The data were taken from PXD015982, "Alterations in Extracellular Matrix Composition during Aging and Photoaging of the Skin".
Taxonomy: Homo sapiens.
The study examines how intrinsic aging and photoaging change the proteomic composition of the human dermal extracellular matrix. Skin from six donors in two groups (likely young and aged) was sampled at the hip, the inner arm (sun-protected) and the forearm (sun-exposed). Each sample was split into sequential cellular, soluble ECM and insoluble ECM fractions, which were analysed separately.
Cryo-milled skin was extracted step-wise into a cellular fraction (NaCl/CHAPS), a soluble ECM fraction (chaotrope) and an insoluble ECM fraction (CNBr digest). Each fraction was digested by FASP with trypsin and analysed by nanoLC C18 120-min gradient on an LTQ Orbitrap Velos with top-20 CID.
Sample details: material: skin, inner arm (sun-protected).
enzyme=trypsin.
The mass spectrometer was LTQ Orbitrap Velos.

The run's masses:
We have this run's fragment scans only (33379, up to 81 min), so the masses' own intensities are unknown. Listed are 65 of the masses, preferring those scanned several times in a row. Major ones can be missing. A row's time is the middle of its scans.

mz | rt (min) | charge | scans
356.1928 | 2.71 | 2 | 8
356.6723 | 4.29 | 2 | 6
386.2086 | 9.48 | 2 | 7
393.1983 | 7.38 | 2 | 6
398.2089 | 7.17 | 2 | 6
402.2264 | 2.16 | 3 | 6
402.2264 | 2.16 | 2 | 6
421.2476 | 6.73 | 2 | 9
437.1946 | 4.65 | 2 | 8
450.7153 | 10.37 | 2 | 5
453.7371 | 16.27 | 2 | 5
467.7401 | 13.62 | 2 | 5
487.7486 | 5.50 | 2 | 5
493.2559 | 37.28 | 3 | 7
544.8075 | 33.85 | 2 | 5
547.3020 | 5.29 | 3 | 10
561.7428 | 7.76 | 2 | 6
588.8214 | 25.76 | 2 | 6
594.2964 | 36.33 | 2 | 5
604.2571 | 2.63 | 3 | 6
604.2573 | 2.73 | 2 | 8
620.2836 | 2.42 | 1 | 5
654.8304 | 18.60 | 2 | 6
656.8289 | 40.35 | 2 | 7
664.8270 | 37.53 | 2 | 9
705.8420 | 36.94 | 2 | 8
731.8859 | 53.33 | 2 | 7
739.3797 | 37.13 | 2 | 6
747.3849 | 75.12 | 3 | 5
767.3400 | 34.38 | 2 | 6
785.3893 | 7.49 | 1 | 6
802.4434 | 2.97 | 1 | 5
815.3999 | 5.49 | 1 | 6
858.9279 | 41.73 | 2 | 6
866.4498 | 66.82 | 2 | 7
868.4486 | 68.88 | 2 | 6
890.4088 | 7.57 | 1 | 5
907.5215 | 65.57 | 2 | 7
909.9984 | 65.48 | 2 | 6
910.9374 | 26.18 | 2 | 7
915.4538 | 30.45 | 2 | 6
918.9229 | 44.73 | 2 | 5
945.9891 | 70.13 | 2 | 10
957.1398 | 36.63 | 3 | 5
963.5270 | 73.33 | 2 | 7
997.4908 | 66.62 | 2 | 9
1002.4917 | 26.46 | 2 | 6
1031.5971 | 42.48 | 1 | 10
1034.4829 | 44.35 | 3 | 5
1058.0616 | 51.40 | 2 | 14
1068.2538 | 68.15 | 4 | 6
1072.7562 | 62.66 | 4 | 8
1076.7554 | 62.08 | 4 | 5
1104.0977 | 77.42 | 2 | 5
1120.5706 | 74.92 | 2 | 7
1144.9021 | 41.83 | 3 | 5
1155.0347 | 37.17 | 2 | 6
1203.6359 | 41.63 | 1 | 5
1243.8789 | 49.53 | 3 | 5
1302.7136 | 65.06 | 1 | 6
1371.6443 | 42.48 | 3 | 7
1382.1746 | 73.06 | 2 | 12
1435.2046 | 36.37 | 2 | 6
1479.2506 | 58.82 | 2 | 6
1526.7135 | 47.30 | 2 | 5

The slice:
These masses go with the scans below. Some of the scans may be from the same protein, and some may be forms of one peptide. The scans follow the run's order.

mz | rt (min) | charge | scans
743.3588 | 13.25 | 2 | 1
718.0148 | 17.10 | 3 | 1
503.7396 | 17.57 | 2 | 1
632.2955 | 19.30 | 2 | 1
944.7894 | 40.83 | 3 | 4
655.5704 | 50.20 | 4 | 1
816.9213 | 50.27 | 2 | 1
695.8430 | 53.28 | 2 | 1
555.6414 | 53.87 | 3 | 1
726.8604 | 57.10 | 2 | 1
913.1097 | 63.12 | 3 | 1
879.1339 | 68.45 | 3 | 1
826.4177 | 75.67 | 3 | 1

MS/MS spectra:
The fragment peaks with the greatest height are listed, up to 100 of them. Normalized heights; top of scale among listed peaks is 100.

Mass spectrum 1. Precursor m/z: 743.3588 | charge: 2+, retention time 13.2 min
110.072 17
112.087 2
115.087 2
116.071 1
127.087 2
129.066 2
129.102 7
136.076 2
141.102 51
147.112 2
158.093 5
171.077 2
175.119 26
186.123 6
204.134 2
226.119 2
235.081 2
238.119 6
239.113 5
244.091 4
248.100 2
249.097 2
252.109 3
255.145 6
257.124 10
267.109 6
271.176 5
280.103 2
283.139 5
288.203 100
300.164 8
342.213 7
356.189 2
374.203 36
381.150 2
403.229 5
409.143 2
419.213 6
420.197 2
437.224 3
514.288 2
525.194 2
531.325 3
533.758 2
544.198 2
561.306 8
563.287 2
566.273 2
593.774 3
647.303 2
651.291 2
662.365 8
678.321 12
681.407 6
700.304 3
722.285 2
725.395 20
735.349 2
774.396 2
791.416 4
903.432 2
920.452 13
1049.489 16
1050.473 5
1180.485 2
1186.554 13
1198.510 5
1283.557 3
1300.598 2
What each peak is:
immonium H: 110.072
immonium R-NH3: 112.087
y1-NH3: 158.093
y1: 175.119
int(HE-CO): 239.113
int(HE-H2O): 249.097
int(NH): 252.109
int(HE): 267.109
y2-NH3: 271.176
b2-NH3: 283.139
y2: 288.203
b2: 300.164
int(NHE): 381.150
y3: 403.229
b3-H2O: 419.213
b3-NH3: 420.197
b3: 437.224
y4-NH3: 514.288
int(HEEE): 525.194
y4: 531.325
b4: 566.273
y9²⁺: 593.774
b10-H2O²⁺: 647.303
y5: 662.365
y6: 791.416
y7-NH3: 903.432
y7: 920.452
y8: 1049.489
b9-H2O: 1180.485
y9: 1186.554
b9: 1198.510
y10-NH3: 1283.557
y10: 1300.598
Call: K(cam)NHEEEMKDLR 0.75 / (cam)-KNHEEEMKDLR 0.10
Too few site-determining ions to place the modification firmly.
Source protein: Keratin, type I cytoskeletal 10 (KRT10, P13645) (or a close relative)

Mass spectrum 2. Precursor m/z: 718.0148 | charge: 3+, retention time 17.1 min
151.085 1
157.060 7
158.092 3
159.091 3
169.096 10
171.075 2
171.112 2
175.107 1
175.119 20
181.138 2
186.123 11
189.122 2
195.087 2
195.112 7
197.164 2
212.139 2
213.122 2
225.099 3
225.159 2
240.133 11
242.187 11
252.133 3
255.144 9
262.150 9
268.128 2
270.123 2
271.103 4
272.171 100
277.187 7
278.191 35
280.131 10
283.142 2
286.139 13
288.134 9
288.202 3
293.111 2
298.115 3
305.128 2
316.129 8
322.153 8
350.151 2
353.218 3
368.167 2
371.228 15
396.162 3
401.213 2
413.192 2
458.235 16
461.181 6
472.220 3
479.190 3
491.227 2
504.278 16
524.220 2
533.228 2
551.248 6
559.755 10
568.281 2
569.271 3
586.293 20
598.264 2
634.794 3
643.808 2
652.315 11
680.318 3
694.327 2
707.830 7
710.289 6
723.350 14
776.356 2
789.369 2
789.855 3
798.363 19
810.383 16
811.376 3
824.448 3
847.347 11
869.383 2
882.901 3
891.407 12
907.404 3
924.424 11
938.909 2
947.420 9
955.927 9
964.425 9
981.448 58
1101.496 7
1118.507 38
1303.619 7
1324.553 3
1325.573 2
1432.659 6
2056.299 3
What each peak is:
y1-NH3: 158.092
immonium W: 159.091
y1: 175.119
int(HG): 195.087
int(SH): 225.099
b2-NH3: 225.159
b2: 242.187
y2-NH3: 255.144
y2: 272.171
int(EW-CO): 288.134
int(YE): 293.111
int(EW): 316.129
int(WY-CO): 322.153
int(WY): 350.151
b3-H2O: 353.218
b3: 371.228
int(HGNS): 396.162
y3: 401.213
y4: 458.235
int(EWY-H2O): 461.181
int(EWY): 479.190
y9²⁺: 491.227
y10-NH3²⁺: 551.248
y10²⁺: 559.755
y5-H2O: 568.281
y5-NH3: 569.271
y5: 586.293
y11-NH3²⁺: 643.808
y11²⁺: 652.315
y16³⁺: 680.318
y12-H2O²⁺: 707.830
y6: 723.350
y13-H2O²⁺: 789.369
y13-NH3²⁺: 789.855
y13²⁺: 798.363
y7: 810.383
y14-NH3²⁺: 882.901
y14²⁺: 891.407
y8-NH3: 907.404
y8: 924.424
y15-NH3²⁺: 947.420
y15²⁺: 955.927
y9-NH3: 964.425
y9: 981.448
y10: 1118.507
y11: 1303.619
y12: 1432.659
Call: IKEWYEK(cam)HGNSHQGEPR 0.90
Source protein: Keratin, type I cytoskeletal 10 (KRT10, P13645) (or a close relative)

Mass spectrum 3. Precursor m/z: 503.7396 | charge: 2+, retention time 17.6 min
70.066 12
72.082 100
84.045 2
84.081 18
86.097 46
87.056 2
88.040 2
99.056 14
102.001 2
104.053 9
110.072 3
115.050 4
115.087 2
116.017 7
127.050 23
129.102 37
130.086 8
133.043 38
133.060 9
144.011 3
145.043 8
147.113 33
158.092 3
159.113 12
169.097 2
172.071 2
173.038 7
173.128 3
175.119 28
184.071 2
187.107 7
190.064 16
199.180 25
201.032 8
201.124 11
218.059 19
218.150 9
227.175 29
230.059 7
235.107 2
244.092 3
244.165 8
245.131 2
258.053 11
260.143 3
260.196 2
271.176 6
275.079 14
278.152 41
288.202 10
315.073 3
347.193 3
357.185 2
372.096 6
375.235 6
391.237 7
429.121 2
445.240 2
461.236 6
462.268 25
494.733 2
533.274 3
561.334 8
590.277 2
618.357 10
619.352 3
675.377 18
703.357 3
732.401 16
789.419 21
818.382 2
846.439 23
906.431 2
What each peak is:
immonium V: 72.082
immonium L/I: 86.097
int(GG-CO): 87.056
int(GG): 115.050
a1: 133.043
y1-NH3: 158.092
int(VS-CO): 159.113
int(VS-H2O): 169.097
int(GGG): 172.071
int(SL-CO): 173.128
y1: 175.119
int(VS): 187.107
a2: 190.064
int(SL): 201.124
b2: 218.059
y2-NH3: 271.176
b3: 275.079
y2: 288.202
y3: 375.235
y4-NH3: 445.240
y4: 462.268
p-H2O²⁺: 494.733
y5: 561.334
y6: 618.357
y7: 675.377
y8: 732.401
y9: 789.419
y10: 846.439
Call: C(cam)GGGGGVSSLR 0.99
Source protein: Keratin, type I cytoskeletal 10 (KRT10, P13645) (or a close relative)

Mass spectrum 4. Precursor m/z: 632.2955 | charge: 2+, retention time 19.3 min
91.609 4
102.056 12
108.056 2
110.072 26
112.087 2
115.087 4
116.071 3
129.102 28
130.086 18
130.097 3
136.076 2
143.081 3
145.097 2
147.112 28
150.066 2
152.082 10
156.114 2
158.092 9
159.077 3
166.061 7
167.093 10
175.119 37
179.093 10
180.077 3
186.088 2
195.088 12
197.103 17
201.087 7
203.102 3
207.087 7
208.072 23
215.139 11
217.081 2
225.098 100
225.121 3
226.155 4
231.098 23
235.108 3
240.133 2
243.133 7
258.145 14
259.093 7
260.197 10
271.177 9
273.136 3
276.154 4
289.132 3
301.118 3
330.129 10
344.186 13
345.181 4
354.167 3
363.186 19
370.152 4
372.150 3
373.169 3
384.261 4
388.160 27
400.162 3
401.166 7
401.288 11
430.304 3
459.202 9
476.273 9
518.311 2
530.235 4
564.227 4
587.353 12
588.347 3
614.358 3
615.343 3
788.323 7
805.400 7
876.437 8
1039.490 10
What each peak is:
immonium E: 102.056
immonium H: 110.072
int(AA-CO): 115.087
y1-H2O: 129.102
y1-NH3: 130.086
immonium Y: 136.076
int(AA): 143.081
y1: 147.112
a2: 197.103
int(AE): 201.087
b2-H2O: 207.087
int(EI-CO): 215.139
int(SE): 217.081
b2: 225.098
int(EE-CO): 231.098
int(YA): 235.108
int(EI): 243.133
y2-H2O: 258.145
int(EE): 259.093
y2: 276.154
int(AEE): 330.129
y3-H2O: 345.181
y3: 363.186
b3-H2O: 370.152
b3: 388.160
int(AAEE): 401.166
b4: 459.202
y4: 476.273
b5: 530.235
b7: 788.323
y7: 805.400
y8: 876.437
y9: 1039.490
Call: SHYAAEEISEK 0.99
Source protein: Spectrin beta chain, non-erythrocytic 2 (SPTBN2, O15020)

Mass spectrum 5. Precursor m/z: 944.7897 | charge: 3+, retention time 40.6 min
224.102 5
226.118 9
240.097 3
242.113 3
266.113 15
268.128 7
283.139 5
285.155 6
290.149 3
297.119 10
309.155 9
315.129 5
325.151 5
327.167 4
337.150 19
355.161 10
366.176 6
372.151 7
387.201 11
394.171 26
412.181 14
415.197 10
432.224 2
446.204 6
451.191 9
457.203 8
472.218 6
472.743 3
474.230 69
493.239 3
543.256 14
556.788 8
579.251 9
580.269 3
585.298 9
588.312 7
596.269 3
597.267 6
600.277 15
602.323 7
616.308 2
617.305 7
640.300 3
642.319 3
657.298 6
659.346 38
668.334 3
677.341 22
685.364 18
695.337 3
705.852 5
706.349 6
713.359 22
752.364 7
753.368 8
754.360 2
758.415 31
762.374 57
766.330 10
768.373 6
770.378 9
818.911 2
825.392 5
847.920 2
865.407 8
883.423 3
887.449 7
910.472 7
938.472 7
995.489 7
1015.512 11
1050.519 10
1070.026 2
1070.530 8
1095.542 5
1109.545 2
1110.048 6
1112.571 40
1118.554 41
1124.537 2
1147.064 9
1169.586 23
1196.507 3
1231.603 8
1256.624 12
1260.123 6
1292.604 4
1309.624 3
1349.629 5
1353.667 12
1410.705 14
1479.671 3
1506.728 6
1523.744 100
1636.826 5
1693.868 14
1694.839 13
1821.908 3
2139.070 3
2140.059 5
What each peak is:
b11-NH3²⁺: 597.267
b7-H2O: 657.298
y13²⁺: 705.852
y13²⁺+i: 706.349
b14-H2O²⁺: 753.368
b14²⁺: 762.374
y19-H2O²⁺: 1070.530
b24-H2O²⁺: 1256.624
y12-NH3: 1292.604
b12: 1309.624
y13: 1410.705
b14-NH3: 1506.728
b14: 1523.744
y19-H2O: 2140.059
Call: M(ox)SAGQALDHPWVITMAAGSSM(ox)KNLQR 0.40 / M(ox)SAGQALDHPWVITM(ox)AAGSSMKNLQR 0.15
Too few site-determining ions to place the modification firmly.
Source protein: Serine/threonine-protein kinase H2 (PSKH2, Q96QS6), if the peptide is right

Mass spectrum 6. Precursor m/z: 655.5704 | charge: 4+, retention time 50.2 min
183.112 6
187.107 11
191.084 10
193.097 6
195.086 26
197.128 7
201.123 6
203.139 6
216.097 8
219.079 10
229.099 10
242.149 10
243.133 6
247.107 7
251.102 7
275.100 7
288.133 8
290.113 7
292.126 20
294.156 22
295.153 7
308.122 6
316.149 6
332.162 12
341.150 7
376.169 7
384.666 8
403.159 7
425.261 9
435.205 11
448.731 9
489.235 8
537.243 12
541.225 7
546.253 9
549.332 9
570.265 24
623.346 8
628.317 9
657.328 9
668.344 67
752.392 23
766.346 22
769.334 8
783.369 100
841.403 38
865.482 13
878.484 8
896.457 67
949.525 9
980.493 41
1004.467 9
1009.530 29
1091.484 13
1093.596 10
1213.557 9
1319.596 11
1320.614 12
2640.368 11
What each peak is:
int(SV): 187.107
int(LQ): 242.149
int(EL): 243.133
int(YS): 251.102
int(GYS-H2O): 290.113
int(YQ): 292.126
y2-NH3: 295.153
int(GYS): 308.122
int(SVE): 316.149
y3: 425.261
y8²⁺: 448.731
b9-H2O²⁺: 537.243
b9²⁺: 546.253
y6: 668.344
y7-NH3: 766.346
y7: 783.369
b7: 841.403
y8: 896.457
b8: 1004.467
y9: 1009.530
b9: 1091.484
b11: 1319.596
Call: C(cam)ERPLQGYSVEYQLLN(deam)GGELHR 0.90
Source protein: Integrin beta-4 (ITGB4, P16144)

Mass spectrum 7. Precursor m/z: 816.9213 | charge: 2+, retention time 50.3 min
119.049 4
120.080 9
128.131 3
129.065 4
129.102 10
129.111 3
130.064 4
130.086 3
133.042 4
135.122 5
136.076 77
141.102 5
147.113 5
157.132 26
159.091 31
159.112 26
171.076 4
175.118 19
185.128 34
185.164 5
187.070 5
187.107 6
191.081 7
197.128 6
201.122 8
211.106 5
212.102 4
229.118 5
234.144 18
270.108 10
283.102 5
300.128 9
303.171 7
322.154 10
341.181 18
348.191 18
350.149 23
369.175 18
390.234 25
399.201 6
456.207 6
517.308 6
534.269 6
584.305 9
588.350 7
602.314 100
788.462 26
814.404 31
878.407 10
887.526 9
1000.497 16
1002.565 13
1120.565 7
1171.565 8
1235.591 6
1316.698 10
What each peak is:
y1-H2O: 129.102
y1-NH3: 130.086
immonium Y: 136.076
y1: 147.113
a2: 157.132
immonium W: 159.091
int(VS-CO): 159.112
b2: 185.128
int(VS): 187.107
int(VP): 197.128
y2: 234.144
int(PDG): 270.108
int(NGQ): 300.128
int(YW-CO): 322.154
b3: 348.191
int(YW): 350.149
int(VPDG): 369.175
y4: 390.234
int(VNGQ): 399.201
int(PDGVS): 456.207
b4: 534.269
y6-H2O: 584.305
y6: 602.314
y10: 1000.497
Call: ALYWVNGQVPDGVSK 0.99
Source protein: Apolipoprotein B-100 (APOB, P04114)

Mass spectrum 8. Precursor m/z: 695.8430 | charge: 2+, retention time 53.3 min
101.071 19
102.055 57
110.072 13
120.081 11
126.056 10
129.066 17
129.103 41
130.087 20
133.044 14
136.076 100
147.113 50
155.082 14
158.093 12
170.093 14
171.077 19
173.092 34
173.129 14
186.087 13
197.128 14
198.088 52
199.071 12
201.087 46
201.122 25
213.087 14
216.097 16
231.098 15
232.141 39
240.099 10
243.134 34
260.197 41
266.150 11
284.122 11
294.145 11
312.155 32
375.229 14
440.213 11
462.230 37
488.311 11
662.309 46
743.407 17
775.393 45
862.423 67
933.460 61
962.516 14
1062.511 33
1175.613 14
What each peak is:
a1: 101.071
immonium E: 102.055
y1-NH3: 158.093
int(EA-CO): 173.092
int(SL-CO): 173.129
b2-H2O: 198.088
b2-NH3: 199.071
int(EA): 201.087
int(SL): 201.122
int(ET-H2O): 213.087
b2: 216.097
int(ET): 231.098
y2: 232.141
int(LE): 243.134
b3-NH3: 312.155
b4-H2O: 440.213
y4: 462.230
y6: 662.309
y7: 775.393
y8: 862.423
y9: 933.460
y10: 1062.511
Call: QSLEASLAETEGR 0.99
Source protein: Keratin, type I cytoskeletal 10 (KRT10, P13645) (or a close relative)

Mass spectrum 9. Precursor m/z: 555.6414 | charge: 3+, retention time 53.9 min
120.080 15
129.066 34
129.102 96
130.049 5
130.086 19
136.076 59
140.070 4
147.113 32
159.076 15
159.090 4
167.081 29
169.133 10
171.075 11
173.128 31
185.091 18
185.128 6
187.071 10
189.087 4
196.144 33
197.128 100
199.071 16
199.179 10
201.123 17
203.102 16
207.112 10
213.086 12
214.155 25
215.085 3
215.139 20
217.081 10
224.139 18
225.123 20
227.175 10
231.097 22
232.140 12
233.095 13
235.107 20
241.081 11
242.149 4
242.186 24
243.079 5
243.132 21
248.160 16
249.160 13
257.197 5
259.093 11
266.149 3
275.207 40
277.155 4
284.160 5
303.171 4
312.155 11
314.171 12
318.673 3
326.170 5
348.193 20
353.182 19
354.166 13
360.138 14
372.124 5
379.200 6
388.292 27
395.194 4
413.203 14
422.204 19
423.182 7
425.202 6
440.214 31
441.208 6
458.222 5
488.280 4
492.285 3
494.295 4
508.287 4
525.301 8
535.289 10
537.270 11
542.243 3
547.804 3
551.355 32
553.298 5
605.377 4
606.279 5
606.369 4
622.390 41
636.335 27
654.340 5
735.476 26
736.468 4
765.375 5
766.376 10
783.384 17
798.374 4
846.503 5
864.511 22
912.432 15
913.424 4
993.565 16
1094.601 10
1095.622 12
What each peak is:
y1-H2O: 129.102
y1-NH3: 130.086
immonium Y: 136.076
y1: 147.113
a2: 214.155
b2-H2O: 224.139
b2-NH3: 225.123
b2: 242.149
y2-H2O: 257.197
y2: 275.207
int(ELA): 314.171
int(LAY): 348.193
b3-H2O: 353.182
b3-NH3: 354.166
int(TEE): 360.138
y3: 388.292
b4-H2O: 440.214
b4: 458.222
y8-H2O²⁺: 488.280
y9²⁺: 547.804
y4: 551.355
b5-H2O: 553.298
y5: 622.390
b6-H2O: 654.340
y6: 735.476
b7-H2O: 783.384
y7-H2O: 846.503
y7: 864.511
b8-H2O: 912.432
b8-NH3: 913.424
y8: 993.565
y9: 1094.601
Call: QIESLTEELAYLKK 0.99
Source protein: Keratin, type I cytoskeletal 10 (KRT10, P13645) (or a close relative)

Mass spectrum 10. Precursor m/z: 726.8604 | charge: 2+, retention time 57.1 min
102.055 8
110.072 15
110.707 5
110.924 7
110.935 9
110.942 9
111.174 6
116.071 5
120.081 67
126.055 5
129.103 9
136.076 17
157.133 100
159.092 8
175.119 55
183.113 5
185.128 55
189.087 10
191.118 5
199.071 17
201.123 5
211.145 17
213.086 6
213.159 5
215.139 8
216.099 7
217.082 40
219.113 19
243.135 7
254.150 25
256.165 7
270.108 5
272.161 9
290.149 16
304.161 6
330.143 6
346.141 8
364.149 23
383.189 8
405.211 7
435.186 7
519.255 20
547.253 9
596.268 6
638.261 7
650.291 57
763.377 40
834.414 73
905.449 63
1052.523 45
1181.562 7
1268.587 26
What each peak is:
immonium E: 102.055
immonium F: 120.081
a2: 157.133
y1: 175.119
int(LS-H2O): 183.113
b2: 185.128
int(SE-CO): 189.087
int(FA-CO): 191.118
int(SE-H2O): 199.071
int(LS): 201.123
int(NT): 216.099
int(SE): 217.082
int(FA): 219.113
b3-H2O: 254.150
int(AAL): 256.165
b3: 272.161
int(FAA): 290.149
y2: 304.161
int(SEF-H2O): 346.141
int(SEF): 364.149
b4-H2O: 383.189
y3: 405.211
int(SEFA): 435.186
y4: 519.255
y5: 650.291
y6: 763.377
y7: 834.414
y8: 905.449
y9: 1052.523
y10: 1181.562
y11: 1268.587
Call: ALSEFAALMNTER 0.99
Source protein: CD109 antigen (CD109, Q6YHK3)

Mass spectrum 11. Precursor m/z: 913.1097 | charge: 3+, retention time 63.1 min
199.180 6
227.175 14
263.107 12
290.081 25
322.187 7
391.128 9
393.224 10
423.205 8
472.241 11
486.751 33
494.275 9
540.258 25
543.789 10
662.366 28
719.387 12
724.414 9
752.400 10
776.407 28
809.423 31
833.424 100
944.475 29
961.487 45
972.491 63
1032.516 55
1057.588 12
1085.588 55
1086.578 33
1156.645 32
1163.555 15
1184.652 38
What each peak is:
int(C(cam)E): 290.081
y2: 322.187
int(TC(cam)E): 391.128
y3: 393.224
y10-H2O²⁺: 472.241
b9²⁺: 486.751
y4: 494.275
b5: 540.258
y6: 662.366
y7: 719.387
a7: 724.414
b7: 752.400
y8: 776.407
b8: 809.423
y9: 833.424
y10-NH3: 944.475
y10: 961.487
b9: 972.491
y11: 1032.516
a10: 1057.588
b10: 1085.588
a11: 1156.645
y12: 1163.555
b11: 1184.652
Call: RPNGDIVGYLVTC(cam)EMAQGGGPATAFR 0.99
Source protein: Integrin beta-4 (ITGB4, P16144)

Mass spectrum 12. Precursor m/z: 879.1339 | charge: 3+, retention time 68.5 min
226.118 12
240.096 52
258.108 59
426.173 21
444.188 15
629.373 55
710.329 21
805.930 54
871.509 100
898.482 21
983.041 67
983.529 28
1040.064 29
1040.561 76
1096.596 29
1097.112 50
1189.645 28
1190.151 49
What each peak is:
b2-H2O: 240.096
b2: 258.108
b3-H2O: 426.173
b3: 444.188
y5: 629.373
b6-H2O: 710.329
y13²⁺: 805.930
y17²⁺: 983.041
y18²⁺: 1040.064
y19²⁺: 1096.596
y20²⁺: 1189.645
y20²⁺+i: 1190.151
Call: EQWLNGLALPERLEDLEVVQQR 0.90
Source protein: Spectrin beta chain, non-erythrocytic 2 (SPTBN2, O15020)

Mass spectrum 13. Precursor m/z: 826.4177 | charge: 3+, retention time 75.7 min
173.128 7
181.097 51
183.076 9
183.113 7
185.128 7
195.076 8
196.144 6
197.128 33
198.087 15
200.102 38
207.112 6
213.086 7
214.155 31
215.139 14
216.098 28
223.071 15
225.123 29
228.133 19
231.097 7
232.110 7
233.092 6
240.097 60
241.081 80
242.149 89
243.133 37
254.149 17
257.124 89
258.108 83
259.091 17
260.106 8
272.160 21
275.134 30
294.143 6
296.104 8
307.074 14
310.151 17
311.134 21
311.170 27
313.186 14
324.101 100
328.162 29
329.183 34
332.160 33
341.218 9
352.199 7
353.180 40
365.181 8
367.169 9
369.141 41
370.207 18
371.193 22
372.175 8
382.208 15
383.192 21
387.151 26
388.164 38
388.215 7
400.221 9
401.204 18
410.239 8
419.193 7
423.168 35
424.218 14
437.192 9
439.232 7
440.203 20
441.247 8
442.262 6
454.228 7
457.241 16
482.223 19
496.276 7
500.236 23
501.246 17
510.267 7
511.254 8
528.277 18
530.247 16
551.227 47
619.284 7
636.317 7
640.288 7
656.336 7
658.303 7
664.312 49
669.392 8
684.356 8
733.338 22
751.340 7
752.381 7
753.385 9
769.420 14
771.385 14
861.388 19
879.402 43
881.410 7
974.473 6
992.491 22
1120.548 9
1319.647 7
What each peak is:
int(ISA-H2O): 254.149
y2-H2O: 257.124
y2-NH3: 258.108
int(ISA): 272.160
y2: 275.134
a2: 296.104
int(QLS-H2O): 311.170
int(IQA): 313.186
b2: 324.101
int(QAQ): 328.162
int(QLS): 329.183
int(VQL): 341.218
int(EEQ-H2O): 369.141
y3-H2O: 370.207
y3-NH3: 371.193
int(LEE): 372.175
int(EEQ): 387.151
int(C(cam)VQ): 388.164
y3: 388.215
int(AQIS): 400.221
int(SALE): 401.204
b3: 423.168
int(QIQA): 441.247
int(LSQI): 442.262
int(QLSQ): 457.241
int(LEEQ): 500.236
int(C(cam)VQL): 501.246
b4: 551.227
a5: 636.317
b5: 664.312
b6-H2O: 733.338
b6: 751.340
b7-H2O: 861.388
b7: 879.402
b8-H2O: 974.473
b8: 992.491
b9: 1120.548
b11: 1319.647
Call: YC(cam)VQLSQIQAQISALEEQLQQ 0.99
Source protein: Keratin, type I cytoskeletal 10 (KRT10, P13645) (or a close relative)

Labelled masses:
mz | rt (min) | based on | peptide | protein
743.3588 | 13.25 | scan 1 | K(cam)NHEEEMKDLR (site uncertain) | KRT10 (or a close relative)
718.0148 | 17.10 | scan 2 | IKEWYEK(cam)HGNSHQGEPR | KRT10 (or a close relative)
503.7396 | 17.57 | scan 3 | C(cam)GGGGGVSSLR | KRT10 (or a close relative)
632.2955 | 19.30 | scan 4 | SHYAAEEISEK | SPTBN2
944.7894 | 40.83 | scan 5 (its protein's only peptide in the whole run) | M(ox)SAGQALDHPWVITMAAGSSM(ox)KNLQR (only a guess) | PSKH2, if the peptide is right (rests on one peptide)
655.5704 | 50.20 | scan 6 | C(cam)ERPLQGYSVEYQLLN(deam)GGELHR | ITGB4
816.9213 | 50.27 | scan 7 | ALYWVNGQVPDGVSK | APOB
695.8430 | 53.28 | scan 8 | QSLEASLAETEGR | KRT10 (or a close relative)
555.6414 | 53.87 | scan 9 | QIESLTEELAYLKK | KRT10 (or a close relative)
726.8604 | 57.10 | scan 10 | ALSEFAALMNTER | CD109
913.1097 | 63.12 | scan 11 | RPNGDIVGYLVTC(cam)EMAQGGGPATAFR | ITGB4
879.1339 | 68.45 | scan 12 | EQWLNGLALPERLEDLEVVQQR | SPTBN2
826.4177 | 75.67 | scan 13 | YC(cam)VQLSQIQAQISALEEQLQQ | KRT10 (or a close relative)

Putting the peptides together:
- Scans 1, 2, 3, 8, 9 and 13: 6 peptides of Keratin, type I cytoskeletal 10 (KRT10, P13645). These scans cover residues 25-35, 178-194, 272-295 and 387-420 of its 584 residues.
- Scans 4 and 12: 2 peptides of Spectrin beta chain, non-erythrocytic 2 (SPTBN2, O15020). These scans cover residues 872-893 and 1977-1987 of its 2390 residues.
- Scans 6 and 11: 2 peptides of Integrin beta-4 (ITGB4, P16144). These scans cover residues 1553-1574 and 1666-1691 of its 1822 residues.